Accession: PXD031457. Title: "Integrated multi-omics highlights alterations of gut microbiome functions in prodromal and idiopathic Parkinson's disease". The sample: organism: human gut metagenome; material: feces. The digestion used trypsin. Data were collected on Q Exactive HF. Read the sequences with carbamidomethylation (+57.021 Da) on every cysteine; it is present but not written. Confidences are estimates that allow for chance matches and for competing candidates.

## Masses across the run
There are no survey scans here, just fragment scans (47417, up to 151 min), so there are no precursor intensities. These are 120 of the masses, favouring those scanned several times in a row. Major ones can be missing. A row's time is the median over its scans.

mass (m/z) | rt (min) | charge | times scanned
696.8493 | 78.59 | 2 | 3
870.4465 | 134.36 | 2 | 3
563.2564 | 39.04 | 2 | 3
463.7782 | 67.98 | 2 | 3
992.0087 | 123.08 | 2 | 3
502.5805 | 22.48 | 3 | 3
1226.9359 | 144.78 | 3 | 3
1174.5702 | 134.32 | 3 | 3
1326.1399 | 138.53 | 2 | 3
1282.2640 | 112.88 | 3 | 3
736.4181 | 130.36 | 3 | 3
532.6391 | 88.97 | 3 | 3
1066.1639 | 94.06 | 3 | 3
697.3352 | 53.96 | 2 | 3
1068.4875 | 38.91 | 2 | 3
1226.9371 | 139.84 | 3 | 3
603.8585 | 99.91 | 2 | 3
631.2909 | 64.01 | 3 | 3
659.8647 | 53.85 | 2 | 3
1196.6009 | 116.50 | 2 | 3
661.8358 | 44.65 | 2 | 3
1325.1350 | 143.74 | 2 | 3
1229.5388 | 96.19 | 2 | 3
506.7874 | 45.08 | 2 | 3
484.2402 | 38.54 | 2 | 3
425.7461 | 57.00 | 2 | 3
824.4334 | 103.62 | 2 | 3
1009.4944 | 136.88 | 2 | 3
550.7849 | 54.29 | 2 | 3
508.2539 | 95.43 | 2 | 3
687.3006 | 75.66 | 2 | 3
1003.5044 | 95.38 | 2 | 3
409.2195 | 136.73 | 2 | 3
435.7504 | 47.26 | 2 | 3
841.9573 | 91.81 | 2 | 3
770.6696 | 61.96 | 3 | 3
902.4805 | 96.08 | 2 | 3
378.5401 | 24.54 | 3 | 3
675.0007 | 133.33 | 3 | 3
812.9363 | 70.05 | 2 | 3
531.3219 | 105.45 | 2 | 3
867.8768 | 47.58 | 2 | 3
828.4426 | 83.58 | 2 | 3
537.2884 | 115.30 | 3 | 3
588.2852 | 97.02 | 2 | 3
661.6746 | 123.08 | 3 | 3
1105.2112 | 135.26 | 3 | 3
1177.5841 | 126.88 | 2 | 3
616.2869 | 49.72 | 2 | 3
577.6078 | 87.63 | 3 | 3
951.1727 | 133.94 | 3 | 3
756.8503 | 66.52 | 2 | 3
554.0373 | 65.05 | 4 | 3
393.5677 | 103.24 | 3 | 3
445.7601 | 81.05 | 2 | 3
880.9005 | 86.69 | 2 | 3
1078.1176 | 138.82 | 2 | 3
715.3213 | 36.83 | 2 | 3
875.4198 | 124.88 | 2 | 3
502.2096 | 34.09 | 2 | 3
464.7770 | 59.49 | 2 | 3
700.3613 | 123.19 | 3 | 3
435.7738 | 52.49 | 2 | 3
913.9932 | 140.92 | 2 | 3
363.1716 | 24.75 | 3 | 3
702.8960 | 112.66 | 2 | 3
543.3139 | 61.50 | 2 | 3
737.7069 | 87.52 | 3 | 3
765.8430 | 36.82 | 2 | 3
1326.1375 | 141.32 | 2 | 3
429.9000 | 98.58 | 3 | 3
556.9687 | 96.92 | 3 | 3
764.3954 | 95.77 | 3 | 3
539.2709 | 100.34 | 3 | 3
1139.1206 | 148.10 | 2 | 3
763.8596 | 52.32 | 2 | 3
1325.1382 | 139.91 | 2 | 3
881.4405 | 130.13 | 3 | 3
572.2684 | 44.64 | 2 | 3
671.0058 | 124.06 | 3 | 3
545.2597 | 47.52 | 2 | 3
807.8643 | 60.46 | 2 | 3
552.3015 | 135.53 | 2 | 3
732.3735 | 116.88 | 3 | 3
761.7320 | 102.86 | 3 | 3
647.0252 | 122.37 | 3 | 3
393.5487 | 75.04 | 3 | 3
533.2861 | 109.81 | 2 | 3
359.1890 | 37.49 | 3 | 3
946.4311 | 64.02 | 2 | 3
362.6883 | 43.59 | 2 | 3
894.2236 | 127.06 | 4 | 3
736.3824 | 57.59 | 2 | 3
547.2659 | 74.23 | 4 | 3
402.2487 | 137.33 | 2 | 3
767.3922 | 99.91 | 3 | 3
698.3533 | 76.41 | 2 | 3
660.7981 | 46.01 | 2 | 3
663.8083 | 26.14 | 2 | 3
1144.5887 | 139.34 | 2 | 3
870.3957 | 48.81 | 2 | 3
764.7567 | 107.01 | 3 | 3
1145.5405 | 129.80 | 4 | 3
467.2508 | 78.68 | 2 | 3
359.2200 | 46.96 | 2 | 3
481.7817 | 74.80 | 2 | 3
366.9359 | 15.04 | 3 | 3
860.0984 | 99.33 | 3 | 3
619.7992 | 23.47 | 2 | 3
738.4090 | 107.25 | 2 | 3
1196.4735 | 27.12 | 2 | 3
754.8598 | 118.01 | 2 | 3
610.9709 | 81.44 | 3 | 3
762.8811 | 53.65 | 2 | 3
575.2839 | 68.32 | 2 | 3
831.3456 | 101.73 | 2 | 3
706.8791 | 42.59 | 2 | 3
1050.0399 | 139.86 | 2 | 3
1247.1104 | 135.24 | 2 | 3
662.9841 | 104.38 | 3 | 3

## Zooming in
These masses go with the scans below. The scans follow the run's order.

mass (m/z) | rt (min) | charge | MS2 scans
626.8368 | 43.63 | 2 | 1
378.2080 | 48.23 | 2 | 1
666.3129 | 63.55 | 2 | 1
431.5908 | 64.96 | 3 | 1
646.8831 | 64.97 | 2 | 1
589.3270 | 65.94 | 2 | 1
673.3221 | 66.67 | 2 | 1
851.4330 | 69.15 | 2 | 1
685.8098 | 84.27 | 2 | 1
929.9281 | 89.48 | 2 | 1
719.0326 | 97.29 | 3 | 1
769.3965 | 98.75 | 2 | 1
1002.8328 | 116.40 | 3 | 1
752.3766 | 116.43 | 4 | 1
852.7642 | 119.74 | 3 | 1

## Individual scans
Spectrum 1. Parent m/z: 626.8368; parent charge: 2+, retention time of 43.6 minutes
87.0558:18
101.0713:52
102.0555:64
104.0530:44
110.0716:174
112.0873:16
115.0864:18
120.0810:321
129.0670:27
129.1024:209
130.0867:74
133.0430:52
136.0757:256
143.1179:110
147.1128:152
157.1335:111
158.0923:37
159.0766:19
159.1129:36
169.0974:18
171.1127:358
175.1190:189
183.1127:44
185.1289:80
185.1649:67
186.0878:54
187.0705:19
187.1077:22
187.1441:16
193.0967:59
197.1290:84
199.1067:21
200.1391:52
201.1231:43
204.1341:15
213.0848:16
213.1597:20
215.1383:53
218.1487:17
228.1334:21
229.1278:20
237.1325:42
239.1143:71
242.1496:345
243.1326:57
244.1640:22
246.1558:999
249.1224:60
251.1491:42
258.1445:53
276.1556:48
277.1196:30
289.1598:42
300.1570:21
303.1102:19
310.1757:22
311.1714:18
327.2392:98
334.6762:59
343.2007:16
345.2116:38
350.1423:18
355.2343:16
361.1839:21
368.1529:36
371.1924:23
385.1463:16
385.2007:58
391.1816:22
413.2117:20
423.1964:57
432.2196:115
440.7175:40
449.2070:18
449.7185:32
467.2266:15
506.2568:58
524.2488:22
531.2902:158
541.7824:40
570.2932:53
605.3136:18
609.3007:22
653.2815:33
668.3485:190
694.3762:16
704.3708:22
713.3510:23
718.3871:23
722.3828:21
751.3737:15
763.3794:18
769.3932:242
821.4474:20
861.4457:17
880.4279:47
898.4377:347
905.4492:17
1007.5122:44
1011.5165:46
Fragment annotation: 175.1190 -> y1 +R; 246.1558 -> y2 +A; 361.1839 -> y3 +D; 432.2196 -> y4 +A; 531.2902 -> y5 +V; 668.3485 -> y6 +H; 334.6762 -> y6++; 769.3932 -> y7 +T; 385.2007 -> y7++; 898.4377 -> y8 +E; 449.7185 -> y8++; 1011.5165 -> y9 +I; 541.7824 -> y10++ +A; 570.2932 -> y11++ +G; 171.1127 -> b2 +LG; 242.1496 -> b3 +A; 355.2343 -> b4 +I; 722.3828 -> b7 +ETH; 821.4474 -> b8 +V; 1007.5122 -> b10 +AD; 158.0923 -> y1-NH3; 229.1278 -> y2-NH3; 880.4279 -> y8-H2O; 440.7175 -> y8-H2O++; 704.3708 -> b7-H2O; 143.1179 -> a2; 327.2392 -> a4; 101.0713 -> int. GA-CO; 129.0670 -> int. GA; 157.1335 -> int. AI-CO; 159.0766 -> int. AD-CO; 185.1289 -> int. AI; 187.0705 -> int. AD; 215.1383 -> int. IE-CO; 237.1325 -> int. HV; 239.1143 -> int. TH; 243.1326 -> int. IE; 368.1529 -> int. ETH; 371.1924 -> int. GAIE; 423.1964 -> int. HVAD; 467.2266 -> int. ETHV; 102.0555 -> imm. E; 110.0716 -> imm. H; 112.0873 -> imm. R-NH3
Shortlist: {"LGAIETHVADAR": 0.99}

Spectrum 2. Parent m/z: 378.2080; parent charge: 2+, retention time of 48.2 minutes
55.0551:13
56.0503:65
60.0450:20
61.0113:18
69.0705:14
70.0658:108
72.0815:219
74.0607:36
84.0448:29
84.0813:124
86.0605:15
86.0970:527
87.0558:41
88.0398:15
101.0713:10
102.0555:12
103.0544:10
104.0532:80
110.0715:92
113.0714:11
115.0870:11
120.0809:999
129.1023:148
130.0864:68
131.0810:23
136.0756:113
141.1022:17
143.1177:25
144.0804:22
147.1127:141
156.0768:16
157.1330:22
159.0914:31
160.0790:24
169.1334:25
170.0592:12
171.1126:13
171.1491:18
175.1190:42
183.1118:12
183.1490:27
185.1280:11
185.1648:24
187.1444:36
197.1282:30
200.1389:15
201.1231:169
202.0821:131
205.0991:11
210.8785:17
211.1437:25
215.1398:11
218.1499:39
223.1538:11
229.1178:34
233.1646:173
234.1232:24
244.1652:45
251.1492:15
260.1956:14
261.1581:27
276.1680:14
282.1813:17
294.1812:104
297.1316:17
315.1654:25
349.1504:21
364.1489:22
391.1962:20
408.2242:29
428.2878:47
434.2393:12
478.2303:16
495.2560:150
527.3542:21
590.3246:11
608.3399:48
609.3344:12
Fragment annotation: no ion series assigned
Shortlist: unknown

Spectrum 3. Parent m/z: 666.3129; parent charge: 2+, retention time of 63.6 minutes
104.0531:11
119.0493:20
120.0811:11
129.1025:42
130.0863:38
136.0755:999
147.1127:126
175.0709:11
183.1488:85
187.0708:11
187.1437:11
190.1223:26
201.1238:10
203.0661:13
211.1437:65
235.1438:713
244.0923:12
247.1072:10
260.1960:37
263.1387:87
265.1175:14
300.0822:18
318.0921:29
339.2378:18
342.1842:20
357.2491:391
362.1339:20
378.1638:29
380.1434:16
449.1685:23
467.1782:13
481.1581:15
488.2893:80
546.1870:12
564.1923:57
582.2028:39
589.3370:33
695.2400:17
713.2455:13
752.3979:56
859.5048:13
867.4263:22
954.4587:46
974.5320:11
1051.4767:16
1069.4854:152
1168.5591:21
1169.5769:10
Fragment annotation: 147.1127 -> y1 +K; 260.1960 -> y2 +I; 357.2491 -> y3 +P; 488.2893 -> y4 +M; 589.3370 -> y5 +T; 752.3979 -> y6 +Y; 867.4263 -> y7 +D; 954.4587 -> y8 +S; 1069.4854 -> y9 +D; 1168.5591 -> y10 +V; 263.1387 -> b2 +YV; 378.1638 -> b3 +D; 129.1025 -> y1-H2O; 130.0863 -> y1-NH3; 339.2378 -> y3-H2O; 1051.4767 -> y9-H2O; 235.1438 -> a2; 175.0709 -> int. DS-CO; 183.1488 -> int. PI-CO; 203.0661 -> int. DS; 211.1437 -> int. PI; 247.1072 -> int. YT-H2O; 265.1175 -> int. YT; 300.0822 -> int. DSD-H2O; 318.0921 -> int. DSD; 342.1842 -> int. MPI; 362.1339 -> int. DYT-H2O; 380.1434 -> int. DYT; 467.1782 -> int. SDYT; 481.1581 -> int. DSDY; 104.0531 -> imm. M; 136.0755 -> imm. Y
Shortlist: {"YVDSDYTMPIK": 0.99}

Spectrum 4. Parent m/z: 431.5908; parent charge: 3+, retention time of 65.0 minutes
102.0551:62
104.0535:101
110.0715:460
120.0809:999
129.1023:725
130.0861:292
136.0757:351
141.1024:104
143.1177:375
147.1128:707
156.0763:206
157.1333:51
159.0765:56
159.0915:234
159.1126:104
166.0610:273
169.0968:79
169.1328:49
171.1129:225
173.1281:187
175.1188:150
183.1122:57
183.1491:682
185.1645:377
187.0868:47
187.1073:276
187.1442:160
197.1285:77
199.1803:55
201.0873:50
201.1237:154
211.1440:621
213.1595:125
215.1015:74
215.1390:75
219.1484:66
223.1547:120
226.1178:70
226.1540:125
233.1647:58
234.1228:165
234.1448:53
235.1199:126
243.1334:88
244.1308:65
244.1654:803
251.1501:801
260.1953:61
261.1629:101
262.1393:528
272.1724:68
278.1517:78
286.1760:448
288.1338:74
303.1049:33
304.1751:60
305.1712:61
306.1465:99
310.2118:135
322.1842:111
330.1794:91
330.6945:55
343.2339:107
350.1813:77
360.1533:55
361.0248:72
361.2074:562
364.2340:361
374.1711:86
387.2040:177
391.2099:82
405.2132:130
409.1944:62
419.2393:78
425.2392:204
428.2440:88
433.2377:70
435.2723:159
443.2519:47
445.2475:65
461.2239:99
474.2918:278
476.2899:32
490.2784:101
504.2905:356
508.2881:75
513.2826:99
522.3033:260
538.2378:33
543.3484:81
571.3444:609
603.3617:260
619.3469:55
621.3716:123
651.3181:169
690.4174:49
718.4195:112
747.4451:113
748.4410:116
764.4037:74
Fragment annotation: 147.1128 -> y1 +K; 262.1393 -> y2 +D; 361.2074 -> y3 +V; 474.2918 -> y4 +I; 571.3444 -> y5 +P; 286.1760 -> y5++; 251.1501 -> b2 +IH; 364.2340 -> b3 +L; 435.2723 -> b4 +A; 522.3033 -> b5 +S; 621.3716 -> b6 +V; 129.1023 -> y1-H2O; 130.0861 -> y1-NH3; 244.1308 -> y2-H2O; 504.2905 -> b5-H2O; 603.3617 -> b6-H2O; 223.1547 -> a2; 310.2118 -> int. PIV; 425.2392 -> int. PIVD; 110.0715 -> imm. H
Shortlist: {"IHLASVTPIVDK": 0.99}

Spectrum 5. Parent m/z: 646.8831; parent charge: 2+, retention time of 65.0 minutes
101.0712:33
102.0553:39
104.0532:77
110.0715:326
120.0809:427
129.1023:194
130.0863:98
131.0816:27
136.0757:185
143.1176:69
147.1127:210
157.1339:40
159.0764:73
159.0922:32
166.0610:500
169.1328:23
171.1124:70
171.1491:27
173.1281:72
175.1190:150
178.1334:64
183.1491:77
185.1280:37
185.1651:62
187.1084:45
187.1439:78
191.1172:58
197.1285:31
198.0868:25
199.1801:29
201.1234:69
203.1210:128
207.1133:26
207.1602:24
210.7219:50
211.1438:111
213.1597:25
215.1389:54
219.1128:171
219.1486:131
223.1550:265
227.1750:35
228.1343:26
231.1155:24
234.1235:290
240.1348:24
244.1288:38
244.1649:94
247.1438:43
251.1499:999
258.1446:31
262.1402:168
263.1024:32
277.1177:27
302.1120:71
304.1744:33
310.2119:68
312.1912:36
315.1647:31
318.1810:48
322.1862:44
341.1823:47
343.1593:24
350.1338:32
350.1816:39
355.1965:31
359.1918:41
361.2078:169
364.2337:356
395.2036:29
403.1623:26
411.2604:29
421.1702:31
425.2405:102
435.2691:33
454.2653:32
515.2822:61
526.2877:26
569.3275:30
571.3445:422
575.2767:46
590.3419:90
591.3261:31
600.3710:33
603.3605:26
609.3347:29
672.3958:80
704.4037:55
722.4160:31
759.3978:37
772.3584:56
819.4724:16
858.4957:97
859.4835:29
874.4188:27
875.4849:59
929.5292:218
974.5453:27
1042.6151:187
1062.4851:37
Same neutral mass as scan 4, at another charge and at about the same time. Shared peaks include scan 4's b2, b3, b4, y1, y2, y3 and y5.
Fragment annotation: 147.1127 -> y1 +K; 262.1402 -> y2 +D; 361.2078 -> y3 +V; 571.3445 -> y5 +PI; 672.3958 -> y6 +T; 858.4957 -> y8 +SV; 929.5292 -> y9 +A; 1042.6151 -> y10 +L; 590.3419 -> y11++ +H; 251.1499 -> b2 +IH; 364.2337 -> b3 +L; 435.2691 -> b4 +A; 722.4160 -> b7 +SVT; 819.4724 -> b8 +P; 129.1023 -> y1-H2O; 130.0863 -> y1-NH3; 244.1288 -> y2-H2O; 603.3605 -> b6-H2O; 704.4037 -> b7-H2O; 223.1550 -> a2; 131.0816 -> int. AS-CO; 157.1339 -> int. LA-CO; 159.0764 -> int. AS; 173.1281 -> int. VT-CO; 183.1491 -> int. PI-CO; 185.1280 -> int. LA; 185.1651 -> int. IV-CO; 187.1084 -> int. SV; 201.1234 -> int. VT; 211.1438 -> int. PI; 213.1597 -> int. IV; 240.1348 -> int. ASV-H2O; 258.1446 -> int. ASV; 310.2119 -> int. PIV; 312.1912 -> int. TPI; 322.1862 -> int. HLA; 359.1918 -> int. ASVT; 411.2604 -> int. VTPI; 425.2405 -> int. PIVD; 110.0715 -> imm. H
Shortlist: {"IHLASVTPIVDK": 0.99}

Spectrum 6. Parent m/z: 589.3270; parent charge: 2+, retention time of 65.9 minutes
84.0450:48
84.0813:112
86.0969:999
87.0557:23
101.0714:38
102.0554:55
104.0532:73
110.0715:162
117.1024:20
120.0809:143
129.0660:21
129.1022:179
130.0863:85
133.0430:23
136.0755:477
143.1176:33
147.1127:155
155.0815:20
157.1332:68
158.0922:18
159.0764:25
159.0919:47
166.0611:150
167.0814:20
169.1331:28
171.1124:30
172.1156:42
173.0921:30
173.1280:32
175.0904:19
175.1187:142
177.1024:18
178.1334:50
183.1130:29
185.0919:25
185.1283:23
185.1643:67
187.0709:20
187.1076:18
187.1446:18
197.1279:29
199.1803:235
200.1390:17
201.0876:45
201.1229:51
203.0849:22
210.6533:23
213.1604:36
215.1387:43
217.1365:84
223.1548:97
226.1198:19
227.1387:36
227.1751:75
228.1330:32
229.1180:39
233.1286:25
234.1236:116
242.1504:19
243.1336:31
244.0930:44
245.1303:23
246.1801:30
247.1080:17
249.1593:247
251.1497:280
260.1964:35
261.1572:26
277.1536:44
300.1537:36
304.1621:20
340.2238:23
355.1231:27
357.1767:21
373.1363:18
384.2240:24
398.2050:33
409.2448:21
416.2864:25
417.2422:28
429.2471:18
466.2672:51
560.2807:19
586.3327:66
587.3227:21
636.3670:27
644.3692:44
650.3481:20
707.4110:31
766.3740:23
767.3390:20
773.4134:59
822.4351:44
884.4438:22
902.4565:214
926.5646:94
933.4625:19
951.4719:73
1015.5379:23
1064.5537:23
Fragment annotation: 147.1127 -> y1 +K; 246.1801 -> y2 +V; 409.2448 -> y3 +Y; 466.2672 -> y4 +G; 636.3670 -> y6 +GI; 707.4110 -> y7 +A; 822.4351 -> y8 +D; 951.4719 -> y9 +E; 1064.5537 -> y10 +L; 227.1751 -> b2 +IL; 129.1022 -> y1-H2O; 130.0863 -> y1-NH3; 933.4625 -> y9-H2O; 199.1803 -> a2; 228.1330 -> int. GIG; 242.1504 -> int. AGI; 244.0930 -> int. DAG; 357.1767 -> int. DAGI; 373.1363 -> int. EDAG; 84.0450 -> imm. E-H2O; 84.0813 -> imm. K-NH3; 86.0969 -> imm. L/I; 102.0554 -> imm. E; 136.0755 -> imm. Y
Shortlist: {"ILEDAGIGYVK": 0.99}

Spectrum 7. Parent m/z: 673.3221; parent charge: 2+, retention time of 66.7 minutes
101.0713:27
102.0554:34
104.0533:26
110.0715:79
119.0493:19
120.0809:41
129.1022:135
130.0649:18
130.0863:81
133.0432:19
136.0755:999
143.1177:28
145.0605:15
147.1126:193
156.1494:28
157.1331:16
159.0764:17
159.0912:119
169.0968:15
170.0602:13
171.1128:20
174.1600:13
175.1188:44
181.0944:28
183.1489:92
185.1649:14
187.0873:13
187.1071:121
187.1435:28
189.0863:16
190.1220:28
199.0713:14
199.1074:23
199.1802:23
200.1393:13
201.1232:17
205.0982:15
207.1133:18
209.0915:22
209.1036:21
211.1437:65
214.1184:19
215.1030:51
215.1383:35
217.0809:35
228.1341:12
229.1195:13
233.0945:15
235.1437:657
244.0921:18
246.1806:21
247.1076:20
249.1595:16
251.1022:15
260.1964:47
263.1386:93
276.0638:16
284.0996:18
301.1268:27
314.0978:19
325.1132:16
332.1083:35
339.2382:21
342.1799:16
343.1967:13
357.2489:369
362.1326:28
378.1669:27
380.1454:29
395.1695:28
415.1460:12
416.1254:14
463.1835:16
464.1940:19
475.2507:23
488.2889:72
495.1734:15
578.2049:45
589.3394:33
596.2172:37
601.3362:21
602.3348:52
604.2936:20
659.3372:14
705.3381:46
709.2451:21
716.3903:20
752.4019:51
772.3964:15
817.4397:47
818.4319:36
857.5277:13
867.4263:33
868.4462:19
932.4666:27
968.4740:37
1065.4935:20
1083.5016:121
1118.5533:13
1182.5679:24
Fragment annotation: no ion series assigned
Shortlist: unassigned

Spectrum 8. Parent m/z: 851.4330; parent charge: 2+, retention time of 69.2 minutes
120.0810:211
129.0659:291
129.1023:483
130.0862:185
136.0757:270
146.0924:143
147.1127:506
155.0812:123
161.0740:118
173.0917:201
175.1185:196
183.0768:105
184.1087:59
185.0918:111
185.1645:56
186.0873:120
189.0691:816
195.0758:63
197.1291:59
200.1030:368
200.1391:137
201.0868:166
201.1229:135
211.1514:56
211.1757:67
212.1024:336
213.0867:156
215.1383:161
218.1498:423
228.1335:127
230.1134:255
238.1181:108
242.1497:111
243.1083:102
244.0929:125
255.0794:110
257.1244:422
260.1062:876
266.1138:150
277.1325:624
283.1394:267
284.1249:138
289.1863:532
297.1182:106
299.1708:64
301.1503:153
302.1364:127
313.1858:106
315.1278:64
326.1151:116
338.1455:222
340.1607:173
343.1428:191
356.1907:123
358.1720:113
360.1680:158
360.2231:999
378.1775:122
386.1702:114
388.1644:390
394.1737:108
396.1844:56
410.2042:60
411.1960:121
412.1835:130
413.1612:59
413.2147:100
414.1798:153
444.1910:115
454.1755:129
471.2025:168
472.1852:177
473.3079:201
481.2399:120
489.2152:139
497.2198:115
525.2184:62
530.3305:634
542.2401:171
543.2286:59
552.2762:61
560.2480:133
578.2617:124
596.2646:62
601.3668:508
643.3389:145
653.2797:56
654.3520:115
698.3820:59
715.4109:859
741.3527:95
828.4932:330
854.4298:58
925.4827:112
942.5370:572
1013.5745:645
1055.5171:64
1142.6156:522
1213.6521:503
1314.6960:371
Fragment annotation: 147.1127 -> y1 +K; 218.1498 -> y2 +A; 289.1863 -> y3 +A; 360.2231 -> y4 +A; 473.3079 -> y5 +I; 530.3305 -> y6 +G; 601.3668 -> y7 +A; 715.4109 -> y8 +N; 828.4932 -> y9 +I; 942.5370 -> y10 +N; 1013.5745 -> y11 +A; 1142.6156 -> y12 +E; 1213.6521 -> y13 +A; 1314.6960 -> y14 +T; 189.0691 -> b2 +MG; 260.1062 -> b3 +A; 388.1644 -> b4 +Q; 489.2152 -> b5 +T; 560.2480 -> b6 +A; 129.1023 -> y1-H2O; 130.0862 -> y1-NH3; 200.1391 -> y2-H2O; 201.1229 -> y2-NH3; 698.3820 -> y8-NH3; 471.2025 -> b5-H2O; 472.1852 -> b5-NH3; 542.2401 -> b6-H2O; 543.2286 -> b6-NH3; 161.0740 -> a2; 360.1680 -> a4; 129.0659 -> int. GA; 155.0812 -> int. TA-H2O; 173.0917 -> int. TA; 183.0768 -> int. AE-H2O; 186.0873 -> int. AN; 200.1030 -> int. AQ; 201.0868 -> int. AE; 212.1024 -> int. QT-H2O; 228.1335 -> int. NI; 230.1134 -> int. QT; 242.1497 -> int. AGI; 243.1083 -> int. NAG; 257.1244 -> int. GAQ; 283.1394 -> int. AQT-H2O; 284.1249 -> int. TAE-H2O; 297.1182 -> int. EAN-H2O; 299.1708 -> int. ANI; 301.1503 -> int. AQT; 302.1364 -> int. TAE; 313.1858 -> int. AGIA; 315.1278 -> int. EAN; 356.1907 -> int. INAG; 358.1720 -> int. GAQT; 413.2147 -> int. ANIN
Shortlist: {"MGAQTAEANINAGIAAAK": 0.99}

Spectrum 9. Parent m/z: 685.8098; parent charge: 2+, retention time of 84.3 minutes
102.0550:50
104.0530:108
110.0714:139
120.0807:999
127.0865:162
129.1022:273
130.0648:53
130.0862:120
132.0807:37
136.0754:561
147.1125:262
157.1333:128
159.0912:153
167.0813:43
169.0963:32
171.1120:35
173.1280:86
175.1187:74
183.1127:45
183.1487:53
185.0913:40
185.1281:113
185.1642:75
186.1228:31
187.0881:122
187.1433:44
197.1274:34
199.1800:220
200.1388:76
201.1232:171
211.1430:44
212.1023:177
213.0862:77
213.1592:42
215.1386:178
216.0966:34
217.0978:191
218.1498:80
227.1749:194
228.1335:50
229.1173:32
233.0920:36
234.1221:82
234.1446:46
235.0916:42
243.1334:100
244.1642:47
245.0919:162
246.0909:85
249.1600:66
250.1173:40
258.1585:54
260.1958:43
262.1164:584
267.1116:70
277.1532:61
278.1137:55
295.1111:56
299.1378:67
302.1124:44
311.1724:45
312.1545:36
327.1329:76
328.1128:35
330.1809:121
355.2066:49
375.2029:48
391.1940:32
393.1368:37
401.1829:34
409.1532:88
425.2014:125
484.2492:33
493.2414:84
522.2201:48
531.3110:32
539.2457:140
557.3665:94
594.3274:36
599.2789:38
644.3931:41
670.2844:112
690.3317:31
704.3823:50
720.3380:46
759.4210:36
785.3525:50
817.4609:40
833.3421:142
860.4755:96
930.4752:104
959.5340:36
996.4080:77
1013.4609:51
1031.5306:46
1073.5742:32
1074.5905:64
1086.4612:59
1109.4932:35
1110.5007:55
Fragment annotation: 147.1125 -> y1 +K; 425.2014 -> y3 +YD; 539.2457 -> y4 +N; 670.2844 -> y5 +M; 833.3421 -> y6 +Y; 996.4080 -> y7 +Y; 262.1164 -> b2 +FN; 375.2029 -> b3 +L; 129.1022 -> y1-H2O; 130.0862 -> y1-NH3; 522.2201 -> y4-NH3; 327.1329 -> y5-NH3++; 245.0919 -> b2-NH3; 234.1221 -> a2; 391.1940 -> int. NLY; 393.1368 -> int. NYD; 409.1532 -> int. YMN; 104.0530 -> imm. M; 120.0807 -> imm. F; 136.0754 -> imm. Y
Shortlist: {"FNLYYMNYDK": 0.99}

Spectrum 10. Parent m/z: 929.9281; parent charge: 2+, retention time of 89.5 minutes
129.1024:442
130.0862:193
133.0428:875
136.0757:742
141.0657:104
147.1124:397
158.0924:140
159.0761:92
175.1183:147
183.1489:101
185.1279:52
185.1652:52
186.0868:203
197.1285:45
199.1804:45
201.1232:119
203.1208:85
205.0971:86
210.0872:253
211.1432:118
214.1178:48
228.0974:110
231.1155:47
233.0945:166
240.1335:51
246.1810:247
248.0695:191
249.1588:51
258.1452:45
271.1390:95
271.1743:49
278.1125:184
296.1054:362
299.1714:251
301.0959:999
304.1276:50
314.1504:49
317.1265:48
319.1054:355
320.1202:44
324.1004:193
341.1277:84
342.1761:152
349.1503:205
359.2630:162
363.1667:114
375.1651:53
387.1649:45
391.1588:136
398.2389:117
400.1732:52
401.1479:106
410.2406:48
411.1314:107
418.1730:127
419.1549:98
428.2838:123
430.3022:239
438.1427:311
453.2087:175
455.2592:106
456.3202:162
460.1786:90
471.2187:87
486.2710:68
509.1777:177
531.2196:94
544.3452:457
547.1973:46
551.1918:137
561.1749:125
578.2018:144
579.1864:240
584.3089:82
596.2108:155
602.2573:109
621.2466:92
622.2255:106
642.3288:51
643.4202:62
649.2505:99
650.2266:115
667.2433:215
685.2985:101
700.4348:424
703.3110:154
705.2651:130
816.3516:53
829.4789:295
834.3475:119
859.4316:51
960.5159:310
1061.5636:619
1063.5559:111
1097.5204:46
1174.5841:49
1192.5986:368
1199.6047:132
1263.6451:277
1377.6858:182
Fragment annotation: 147.1124 -> y1 +K; 246.1810 -> y2 +V; 359.2630 -> y3 +L; 430.3022 -> y4 +A; 544.3452 -> y5 +N; 700.4348 -> y7 +GV; 829.4789 -> y8 +E; 960.5159 -> y9 +M; 1061.5636 -> y10 +T; 1192.5986 -> y11 +M; 1263.6451 -> y12 +A; 1377.6858 -> y13 +N; 159.0761 -> b2 +AS; 319.1054 -> b3 +C; 596.2108 -> b5 +YN; 667.2433 -> b6 +A; 129.1024 -> y1-H2O; 130.0862 -> y1-NH3; 1174.5841 -> y11-H2O; 141.0657 -> b2-H2O; 301.0959 -> b3-H2O; 578.2018 -> b5-H2O; 579.1864 -> b5-NH3; 650.2266 -> b6-NH3; 158.0924 -> int. NA-CO; 185.1279 -> int. AL; 186.0868 -> int. NA; 214.1178 -> int. VN; 233.0945 -> int. MT; 248.0695 -> int. SC; 271.1390 -> int. GVN; 278.1125 -> int. YN; 296.1054 -> int. CY-CO; 299.1714 -> int. NAL; 317.1265 -> int. NAM; 324.1004 -> int. CY; 342.1761 -> int. GVNA; 349.1503 -> int. YNA; 398.2389 -> int. VNAL; 411.1314 -> int. SCY; 418.1730 -> int. NAMT; 438.1427 -> int. CYN; 509.1777 -> int. CYNA; 133.0428 -> imm. C(cam); 136.0757 -> imm. Y
Shortlist: {"ASCYNAMTMEGVNALVK": 0.99}

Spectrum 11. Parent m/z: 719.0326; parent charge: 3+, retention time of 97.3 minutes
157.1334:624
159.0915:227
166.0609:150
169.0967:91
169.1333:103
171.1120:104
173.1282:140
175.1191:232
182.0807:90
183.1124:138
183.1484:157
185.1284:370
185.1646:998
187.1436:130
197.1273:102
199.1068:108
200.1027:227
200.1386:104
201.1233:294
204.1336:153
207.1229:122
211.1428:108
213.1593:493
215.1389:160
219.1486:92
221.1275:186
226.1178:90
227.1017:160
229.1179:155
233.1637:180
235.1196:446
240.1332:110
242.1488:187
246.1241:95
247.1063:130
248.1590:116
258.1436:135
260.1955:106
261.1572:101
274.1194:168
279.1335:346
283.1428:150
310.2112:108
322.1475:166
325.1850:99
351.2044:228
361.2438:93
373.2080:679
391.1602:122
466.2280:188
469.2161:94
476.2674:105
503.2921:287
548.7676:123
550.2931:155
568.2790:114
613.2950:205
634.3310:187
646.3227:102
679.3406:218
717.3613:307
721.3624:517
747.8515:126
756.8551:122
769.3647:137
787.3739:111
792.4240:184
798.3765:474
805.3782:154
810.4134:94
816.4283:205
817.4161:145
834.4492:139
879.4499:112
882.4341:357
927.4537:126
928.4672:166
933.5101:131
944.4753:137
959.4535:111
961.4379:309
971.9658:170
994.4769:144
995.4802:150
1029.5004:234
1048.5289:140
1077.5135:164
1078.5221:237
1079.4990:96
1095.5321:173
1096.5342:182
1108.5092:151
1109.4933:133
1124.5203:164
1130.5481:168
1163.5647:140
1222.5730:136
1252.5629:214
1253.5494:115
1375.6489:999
Fragment annotation: 175.1191 -> y1 +R; 503.2921 -> y5; 634.3310 -> y6 +M; 721.3624 -> y7 +S; 834.4492 -> y8 +I; 933.5101 -> y9 +V; 1048.5289 -> y10 +D; 1163.5647 -> y11 +D; 1375.6489 -> y13 +PD; 756.8551 -> y14++ +H; 805.3782 -> y15++ +P; 971.9658 -> y18++ +VFS; 213.1593 -> b2 +VI; 1222.5730 -> b11; 816.4283 -> y8-H2O; 817.4161 -> y8-NH3; 747.8515 -> y14-H2O++; 185.1646 -> a2; 322.1475 -> int. SPH; 469.2161 -> int. FSPH
Shortlist: {"VIVFSPHPDDDVISMGGTIR": 0.99}

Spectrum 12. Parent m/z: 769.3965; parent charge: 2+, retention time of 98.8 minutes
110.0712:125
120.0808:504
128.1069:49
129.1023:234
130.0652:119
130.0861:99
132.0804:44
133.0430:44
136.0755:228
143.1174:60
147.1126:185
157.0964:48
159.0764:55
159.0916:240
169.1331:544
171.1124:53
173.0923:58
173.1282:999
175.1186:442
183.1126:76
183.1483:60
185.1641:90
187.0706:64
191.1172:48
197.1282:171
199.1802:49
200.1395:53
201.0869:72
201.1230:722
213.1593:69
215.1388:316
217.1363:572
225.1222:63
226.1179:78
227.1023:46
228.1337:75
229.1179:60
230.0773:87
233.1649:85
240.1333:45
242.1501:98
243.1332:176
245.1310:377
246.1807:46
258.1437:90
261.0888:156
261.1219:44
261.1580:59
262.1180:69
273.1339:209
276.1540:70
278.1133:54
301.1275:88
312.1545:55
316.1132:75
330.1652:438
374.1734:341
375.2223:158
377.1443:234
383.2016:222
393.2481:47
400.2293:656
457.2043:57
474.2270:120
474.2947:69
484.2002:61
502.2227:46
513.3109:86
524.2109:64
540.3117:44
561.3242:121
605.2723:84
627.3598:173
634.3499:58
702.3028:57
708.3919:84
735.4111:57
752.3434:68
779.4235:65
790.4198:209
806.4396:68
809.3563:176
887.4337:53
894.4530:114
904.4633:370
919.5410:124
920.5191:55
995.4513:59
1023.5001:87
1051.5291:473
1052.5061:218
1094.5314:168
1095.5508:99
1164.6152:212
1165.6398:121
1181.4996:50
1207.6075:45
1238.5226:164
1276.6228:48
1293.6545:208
Fragment annotation: 175.1186 -> y1 +R; 400.2293 -> y3 +PQ; 513.3109 -> y4 +I; 627.3598 -> y5 +N; 790.4198 -> y6 +Y; 904.4633 -> y7 +N; 1051.5291 -> y8 +F; 1164.6152 -> y9 +L; 1293.6545 -> y10 +E; 245.1310 -> b2 +LM; 374.1734 -> b3 +E; 383.2016 -> y3-NH3; 887.4337 -> y7-NH3; 1276.6228 -> y10-NH3; 217.1363 -> a2; 120.0808 -> imm. F; 136.0755 -> imm. Y
Shortlist: {"LMELFNYNIPQR": 0.99}

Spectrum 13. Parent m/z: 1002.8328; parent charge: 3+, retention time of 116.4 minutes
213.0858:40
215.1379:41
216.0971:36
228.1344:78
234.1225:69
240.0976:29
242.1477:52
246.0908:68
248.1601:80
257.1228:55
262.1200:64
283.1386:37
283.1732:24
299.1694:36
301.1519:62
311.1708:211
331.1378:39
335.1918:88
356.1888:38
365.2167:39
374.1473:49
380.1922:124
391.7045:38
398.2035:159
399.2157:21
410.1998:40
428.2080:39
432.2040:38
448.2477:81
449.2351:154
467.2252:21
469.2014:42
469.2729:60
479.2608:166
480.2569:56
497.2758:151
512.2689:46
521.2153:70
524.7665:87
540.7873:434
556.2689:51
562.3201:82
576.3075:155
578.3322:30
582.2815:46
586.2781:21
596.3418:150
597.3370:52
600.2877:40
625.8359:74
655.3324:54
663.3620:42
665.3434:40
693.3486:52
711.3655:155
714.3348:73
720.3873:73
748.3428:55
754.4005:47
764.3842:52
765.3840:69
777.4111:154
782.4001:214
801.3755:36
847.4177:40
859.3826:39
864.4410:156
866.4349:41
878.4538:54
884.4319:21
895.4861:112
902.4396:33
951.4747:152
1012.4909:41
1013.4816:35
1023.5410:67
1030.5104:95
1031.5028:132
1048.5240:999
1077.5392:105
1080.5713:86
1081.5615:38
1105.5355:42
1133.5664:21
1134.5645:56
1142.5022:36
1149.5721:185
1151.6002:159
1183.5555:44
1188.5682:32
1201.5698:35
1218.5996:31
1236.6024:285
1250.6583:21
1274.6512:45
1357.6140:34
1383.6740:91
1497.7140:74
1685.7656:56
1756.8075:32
Fragment annotation: 248.1601 -> y2 +TK; 335.1918 -> y3 +S; 449.2351 -> y4 +N; 562.3201 -> y5 +L; 663.3620 -> y6 +T; 720.3873 -> y7 +G; 777.4111 -> y8 +G; 864.4410 -> y9 +S; 951.4747 -> y10 +S; 1048.5240 -> y11 +P; 524.7665 -> y11++; 1149.5721 -> y12 +T; 1236.6024 -> y13 +S; 1383.6740 -> y14 +F; 1497.7140 -> y15 +N; 1685.7656 -> y17 +GM; 1756.8075 -> y18 +A; 311.1708 -> b3 +PVN; 398.2035 -> b4 +S; 497.2758 -> b5 +V; 596.3418 -> b6 +V; 711.3655 -> b7 +D; 782.4001 -> b8 +A; 895.4861 -> b9 +L; 1023.5410 -> b10 +Q; 1080.5713 -> b11 +G; 1151.6002 -> b12 +A; 1250.6583 -> b13 +V; 432.2040 -> y4-NH3; 847.4177 -> y9-NH3; 1030.5104 -> y11-H2O; 1031.5028 -> y11-NH3; 1218.5996 -> y13-H2O; 380.1922 -> b4-H2O; 479.2608 -> b5-H2O; 578.3322 -> b6-H2O; 693.3486 -> b7-H2O; 764.3842 -> b8-H2O; 765.3840 -> b8-NH3; 878.4538 -> b9-NH3; 1134.5645 -> b12-NH3; 283.1732 -> a3; 469.2729 -> a5; 215.1379 -> int. TL; 216.0971 -> int. GGT; 228.1344 -> int. LN; 234.1225 -> int. NF-CO; 242.1477 -> int. LQ; 246.0908 -> int. MN; 257.1228 -> int. QGA; 262.1200 -> int. NF; 283.1386 -> int. VNS-H2O; 299.1694 -> int. LQG; 301.1519 -> int. VNS; 374.1473 -> int. AGMN
Shortlist: {"PVNSVVDALQGAVAGMNFSTPSSGGTLNSTK": 0.99}

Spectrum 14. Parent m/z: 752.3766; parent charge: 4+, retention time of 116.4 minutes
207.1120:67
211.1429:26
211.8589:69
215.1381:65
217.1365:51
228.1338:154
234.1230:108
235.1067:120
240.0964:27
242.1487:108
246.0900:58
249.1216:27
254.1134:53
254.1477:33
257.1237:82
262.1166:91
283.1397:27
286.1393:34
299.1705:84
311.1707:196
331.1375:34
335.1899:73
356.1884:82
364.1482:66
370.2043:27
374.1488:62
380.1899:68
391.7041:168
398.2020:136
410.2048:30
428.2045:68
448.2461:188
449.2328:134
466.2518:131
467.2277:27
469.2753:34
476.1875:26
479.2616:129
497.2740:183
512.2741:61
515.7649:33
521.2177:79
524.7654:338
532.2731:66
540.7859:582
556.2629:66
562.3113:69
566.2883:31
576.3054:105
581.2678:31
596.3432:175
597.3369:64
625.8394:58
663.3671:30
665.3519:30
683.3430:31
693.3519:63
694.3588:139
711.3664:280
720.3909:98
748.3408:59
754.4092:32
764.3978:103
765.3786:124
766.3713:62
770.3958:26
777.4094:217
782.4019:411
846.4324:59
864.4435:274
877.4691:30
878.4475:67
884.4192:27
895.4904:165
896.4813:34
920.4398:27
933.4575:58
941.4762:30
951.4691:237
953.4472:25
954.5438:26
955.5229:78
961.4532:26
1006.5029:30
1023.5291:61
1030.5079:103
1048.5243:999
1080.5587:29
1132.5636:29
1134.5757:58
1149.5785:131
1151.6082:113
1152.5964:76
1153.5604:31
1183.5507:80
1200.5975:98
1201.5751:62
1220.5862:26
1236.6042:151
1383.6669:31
The same neutral mass as scan 13, in a different charge state and at about the same time. Shared peaks include scan 13's y8, y9, y10, y11, y11++, y12, y13 and y14.
Fragment annotation: 335.1899 -> y3 +STK; 449.2328 -> y4 +N; 562.3113 -> y5 +L; 663.3671 -> y6 +T; 720.3909 -> y7 +G; 777.4094 -> y8 +G; 864.4435 -> y9 +S; 951.4691 -> y10 +S; 1048.5243 -> y11 +P; 524.7654 -> y11++; 1149.5785 -> y12 +T; 1236.6042 -> y13 +S; 1383.6669 -> y14 +F; 311.1707 -> b3 +PVN; 398.2020 -> b4 +S; 497.2740 -> b5 +V; 596.3432 -> b6 +V; 711.3664 -> b7 +D; 782.4019 -> b8 +A; 895.4904 -> b9 +L; 1023.5291 -> b10 +Q; 1080.5587 -> b11 +G; 1151.6082 -> b12 +A; 846.4324 -> y9-H2O; 933.4575 -> y10-H2O; 467.2277 -> y10-H2O++; 1030.5079 -> y11-H2O; 515.7649 -> y11-H2O++; 1132.5636 -> y12-NH3; 566.2883 -> y12-H2O++; 683.3430 -> y14-H2O++; 380.1899 -> b4-H2O; 479.2616 -> b5-H2O; 693.3519 -> b7-H2O; 764.3978 -> b8-H2O; 765.3786 -> b8-NH3; 877.4691 -> b9-H2O; 878.4475 -> b9-NH3; 1006.5029 -> b10-NH3; 1134.5757 -> b12-NH3; 469.2753 -> a5; 754.4092 -> a8; 207.1120 -> int. FS-CO; 215.1381 -> int. TL; 228.1338 -> int. LN; 234.1230 -> int. NF-CO; 235.1067 -> int. FS; 242.1487 -> int. LQ; 246.0900 -> int. MN; 257.1237 -> int. QGA; 262.1166 -> int. NF; 286.1393 -> int. VDA; 299.1705 -> int. LQG; 374.1488 -> int. AGMN
Shortlist: {"PVNSVVDALQGAVAGMNFSTPSSGGTLNSTK": 0.99}

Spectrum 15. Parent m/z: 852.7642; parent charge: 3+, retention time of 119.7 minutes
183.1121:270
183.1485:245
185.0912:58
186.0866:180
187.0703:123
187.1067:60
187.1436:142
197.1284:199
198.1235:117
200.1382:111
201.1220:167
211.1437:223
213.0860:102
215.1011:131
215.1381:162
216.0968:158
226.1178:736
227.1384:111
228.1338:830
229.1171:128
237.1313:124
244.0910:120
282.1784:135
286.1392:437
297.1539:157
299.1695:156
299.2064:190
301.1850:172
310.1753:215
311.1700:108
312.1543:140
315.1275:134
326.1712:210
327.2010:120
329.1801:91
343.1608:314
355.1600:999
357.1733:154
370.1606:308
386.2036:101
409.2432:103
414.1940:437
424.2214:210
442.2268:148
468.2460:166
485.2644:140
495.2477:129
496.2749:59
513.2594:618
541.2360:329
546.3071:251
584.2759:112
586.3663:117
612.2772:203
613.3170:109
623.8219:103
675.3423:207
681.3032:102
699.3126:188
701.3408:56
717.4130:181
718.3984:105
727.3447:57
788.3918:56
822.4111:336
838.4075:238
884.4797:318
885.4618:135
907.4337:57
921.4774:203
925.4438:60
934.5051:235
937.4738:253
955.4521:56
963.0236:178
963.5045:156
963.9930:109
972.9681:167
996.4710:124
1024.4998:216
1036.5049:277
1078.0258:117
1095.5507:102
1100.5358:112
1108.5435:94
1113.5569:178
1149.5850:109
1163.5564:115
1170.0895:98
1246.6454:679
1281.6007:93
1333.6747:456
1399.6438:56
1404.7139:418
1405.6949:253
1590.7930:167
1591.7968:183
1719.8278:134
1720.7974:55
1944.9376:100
Fragment annotation: 310.1753 -> y2 +YK; 409.2432 -> y3 +V; 546.3071 -> y4 +H; 675.3423 -> y5 +E; 822.4111 -> y6 +F; 921.4774 -> y7 +V; 1036.5049 -> y8 +D; 1149.5850 -> y9 +L; 1246.6454 -> y10 +P; 623.8219 -> y10++; 1333.6747 -> y11 +S; 1404.7139 -> y12 +A; 1590.7930 -> y13 +W; 1719.8278 -> y14 +E; 1944.9376 -> y16 +PQ; 972.9681 -> y16++; 228.1338 -> b3 +VGA; 327.2010 -> b4 +V; 442.2268 -> b5 +D; 513.2594 -> b6 +A; 424.2214 -> b5-H2O; 495.2477 -> b6-H2O; 200.1382 -> a3; 299.2064 -> a4; 286.1392 -> int. AVD; 326.1712 -> int. PLD; 343.1608 -> int. GAVD; 355.1600 -> int. PQE; 357.1733 -> int. AVDA; 541.2360 -> int. PQEW; 612.2772 -> int. PQEWA; 1591.7968 -> y13 isotope
Shortlist: {"VGAVDAVPQEWASPLDVFEHVYK": 0.99}

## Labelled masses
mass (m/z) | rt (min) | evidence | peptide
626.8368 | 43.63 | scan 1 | LGAIETHVADAR
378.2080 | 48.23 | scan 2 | not assigned
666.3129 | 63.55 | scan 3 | YVDSDYTMPIK
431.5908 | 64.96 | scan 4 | IHLASVTPIVDK
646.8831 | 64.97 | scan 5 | IHLASVTPIVDK
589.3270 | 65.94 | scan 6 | ILEDAGIGYVK
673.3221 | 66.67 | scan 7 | not assigned
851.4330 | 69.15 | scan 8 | MGAQTAEANINAGIAAAK
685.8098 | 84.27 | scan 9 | FNLYYMNYDK
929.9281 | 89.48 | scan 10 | ASCYNAMTMEGVNALVK
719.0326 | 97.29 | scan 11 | VIVFSPHPDDDVISMGGTIR
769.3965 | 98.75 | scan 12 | LMELFNYNIPQR
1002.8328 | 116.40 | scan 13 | PVNSVVDALQGAVAGMNFSTPSSGGTLNSTK
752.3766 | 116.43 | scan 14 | PVNSVVDALQGAVAGMNFSTPSSGGTLNSTK
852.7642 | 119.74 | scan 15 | VGAVDAVPQEWASPLDVFEHVYK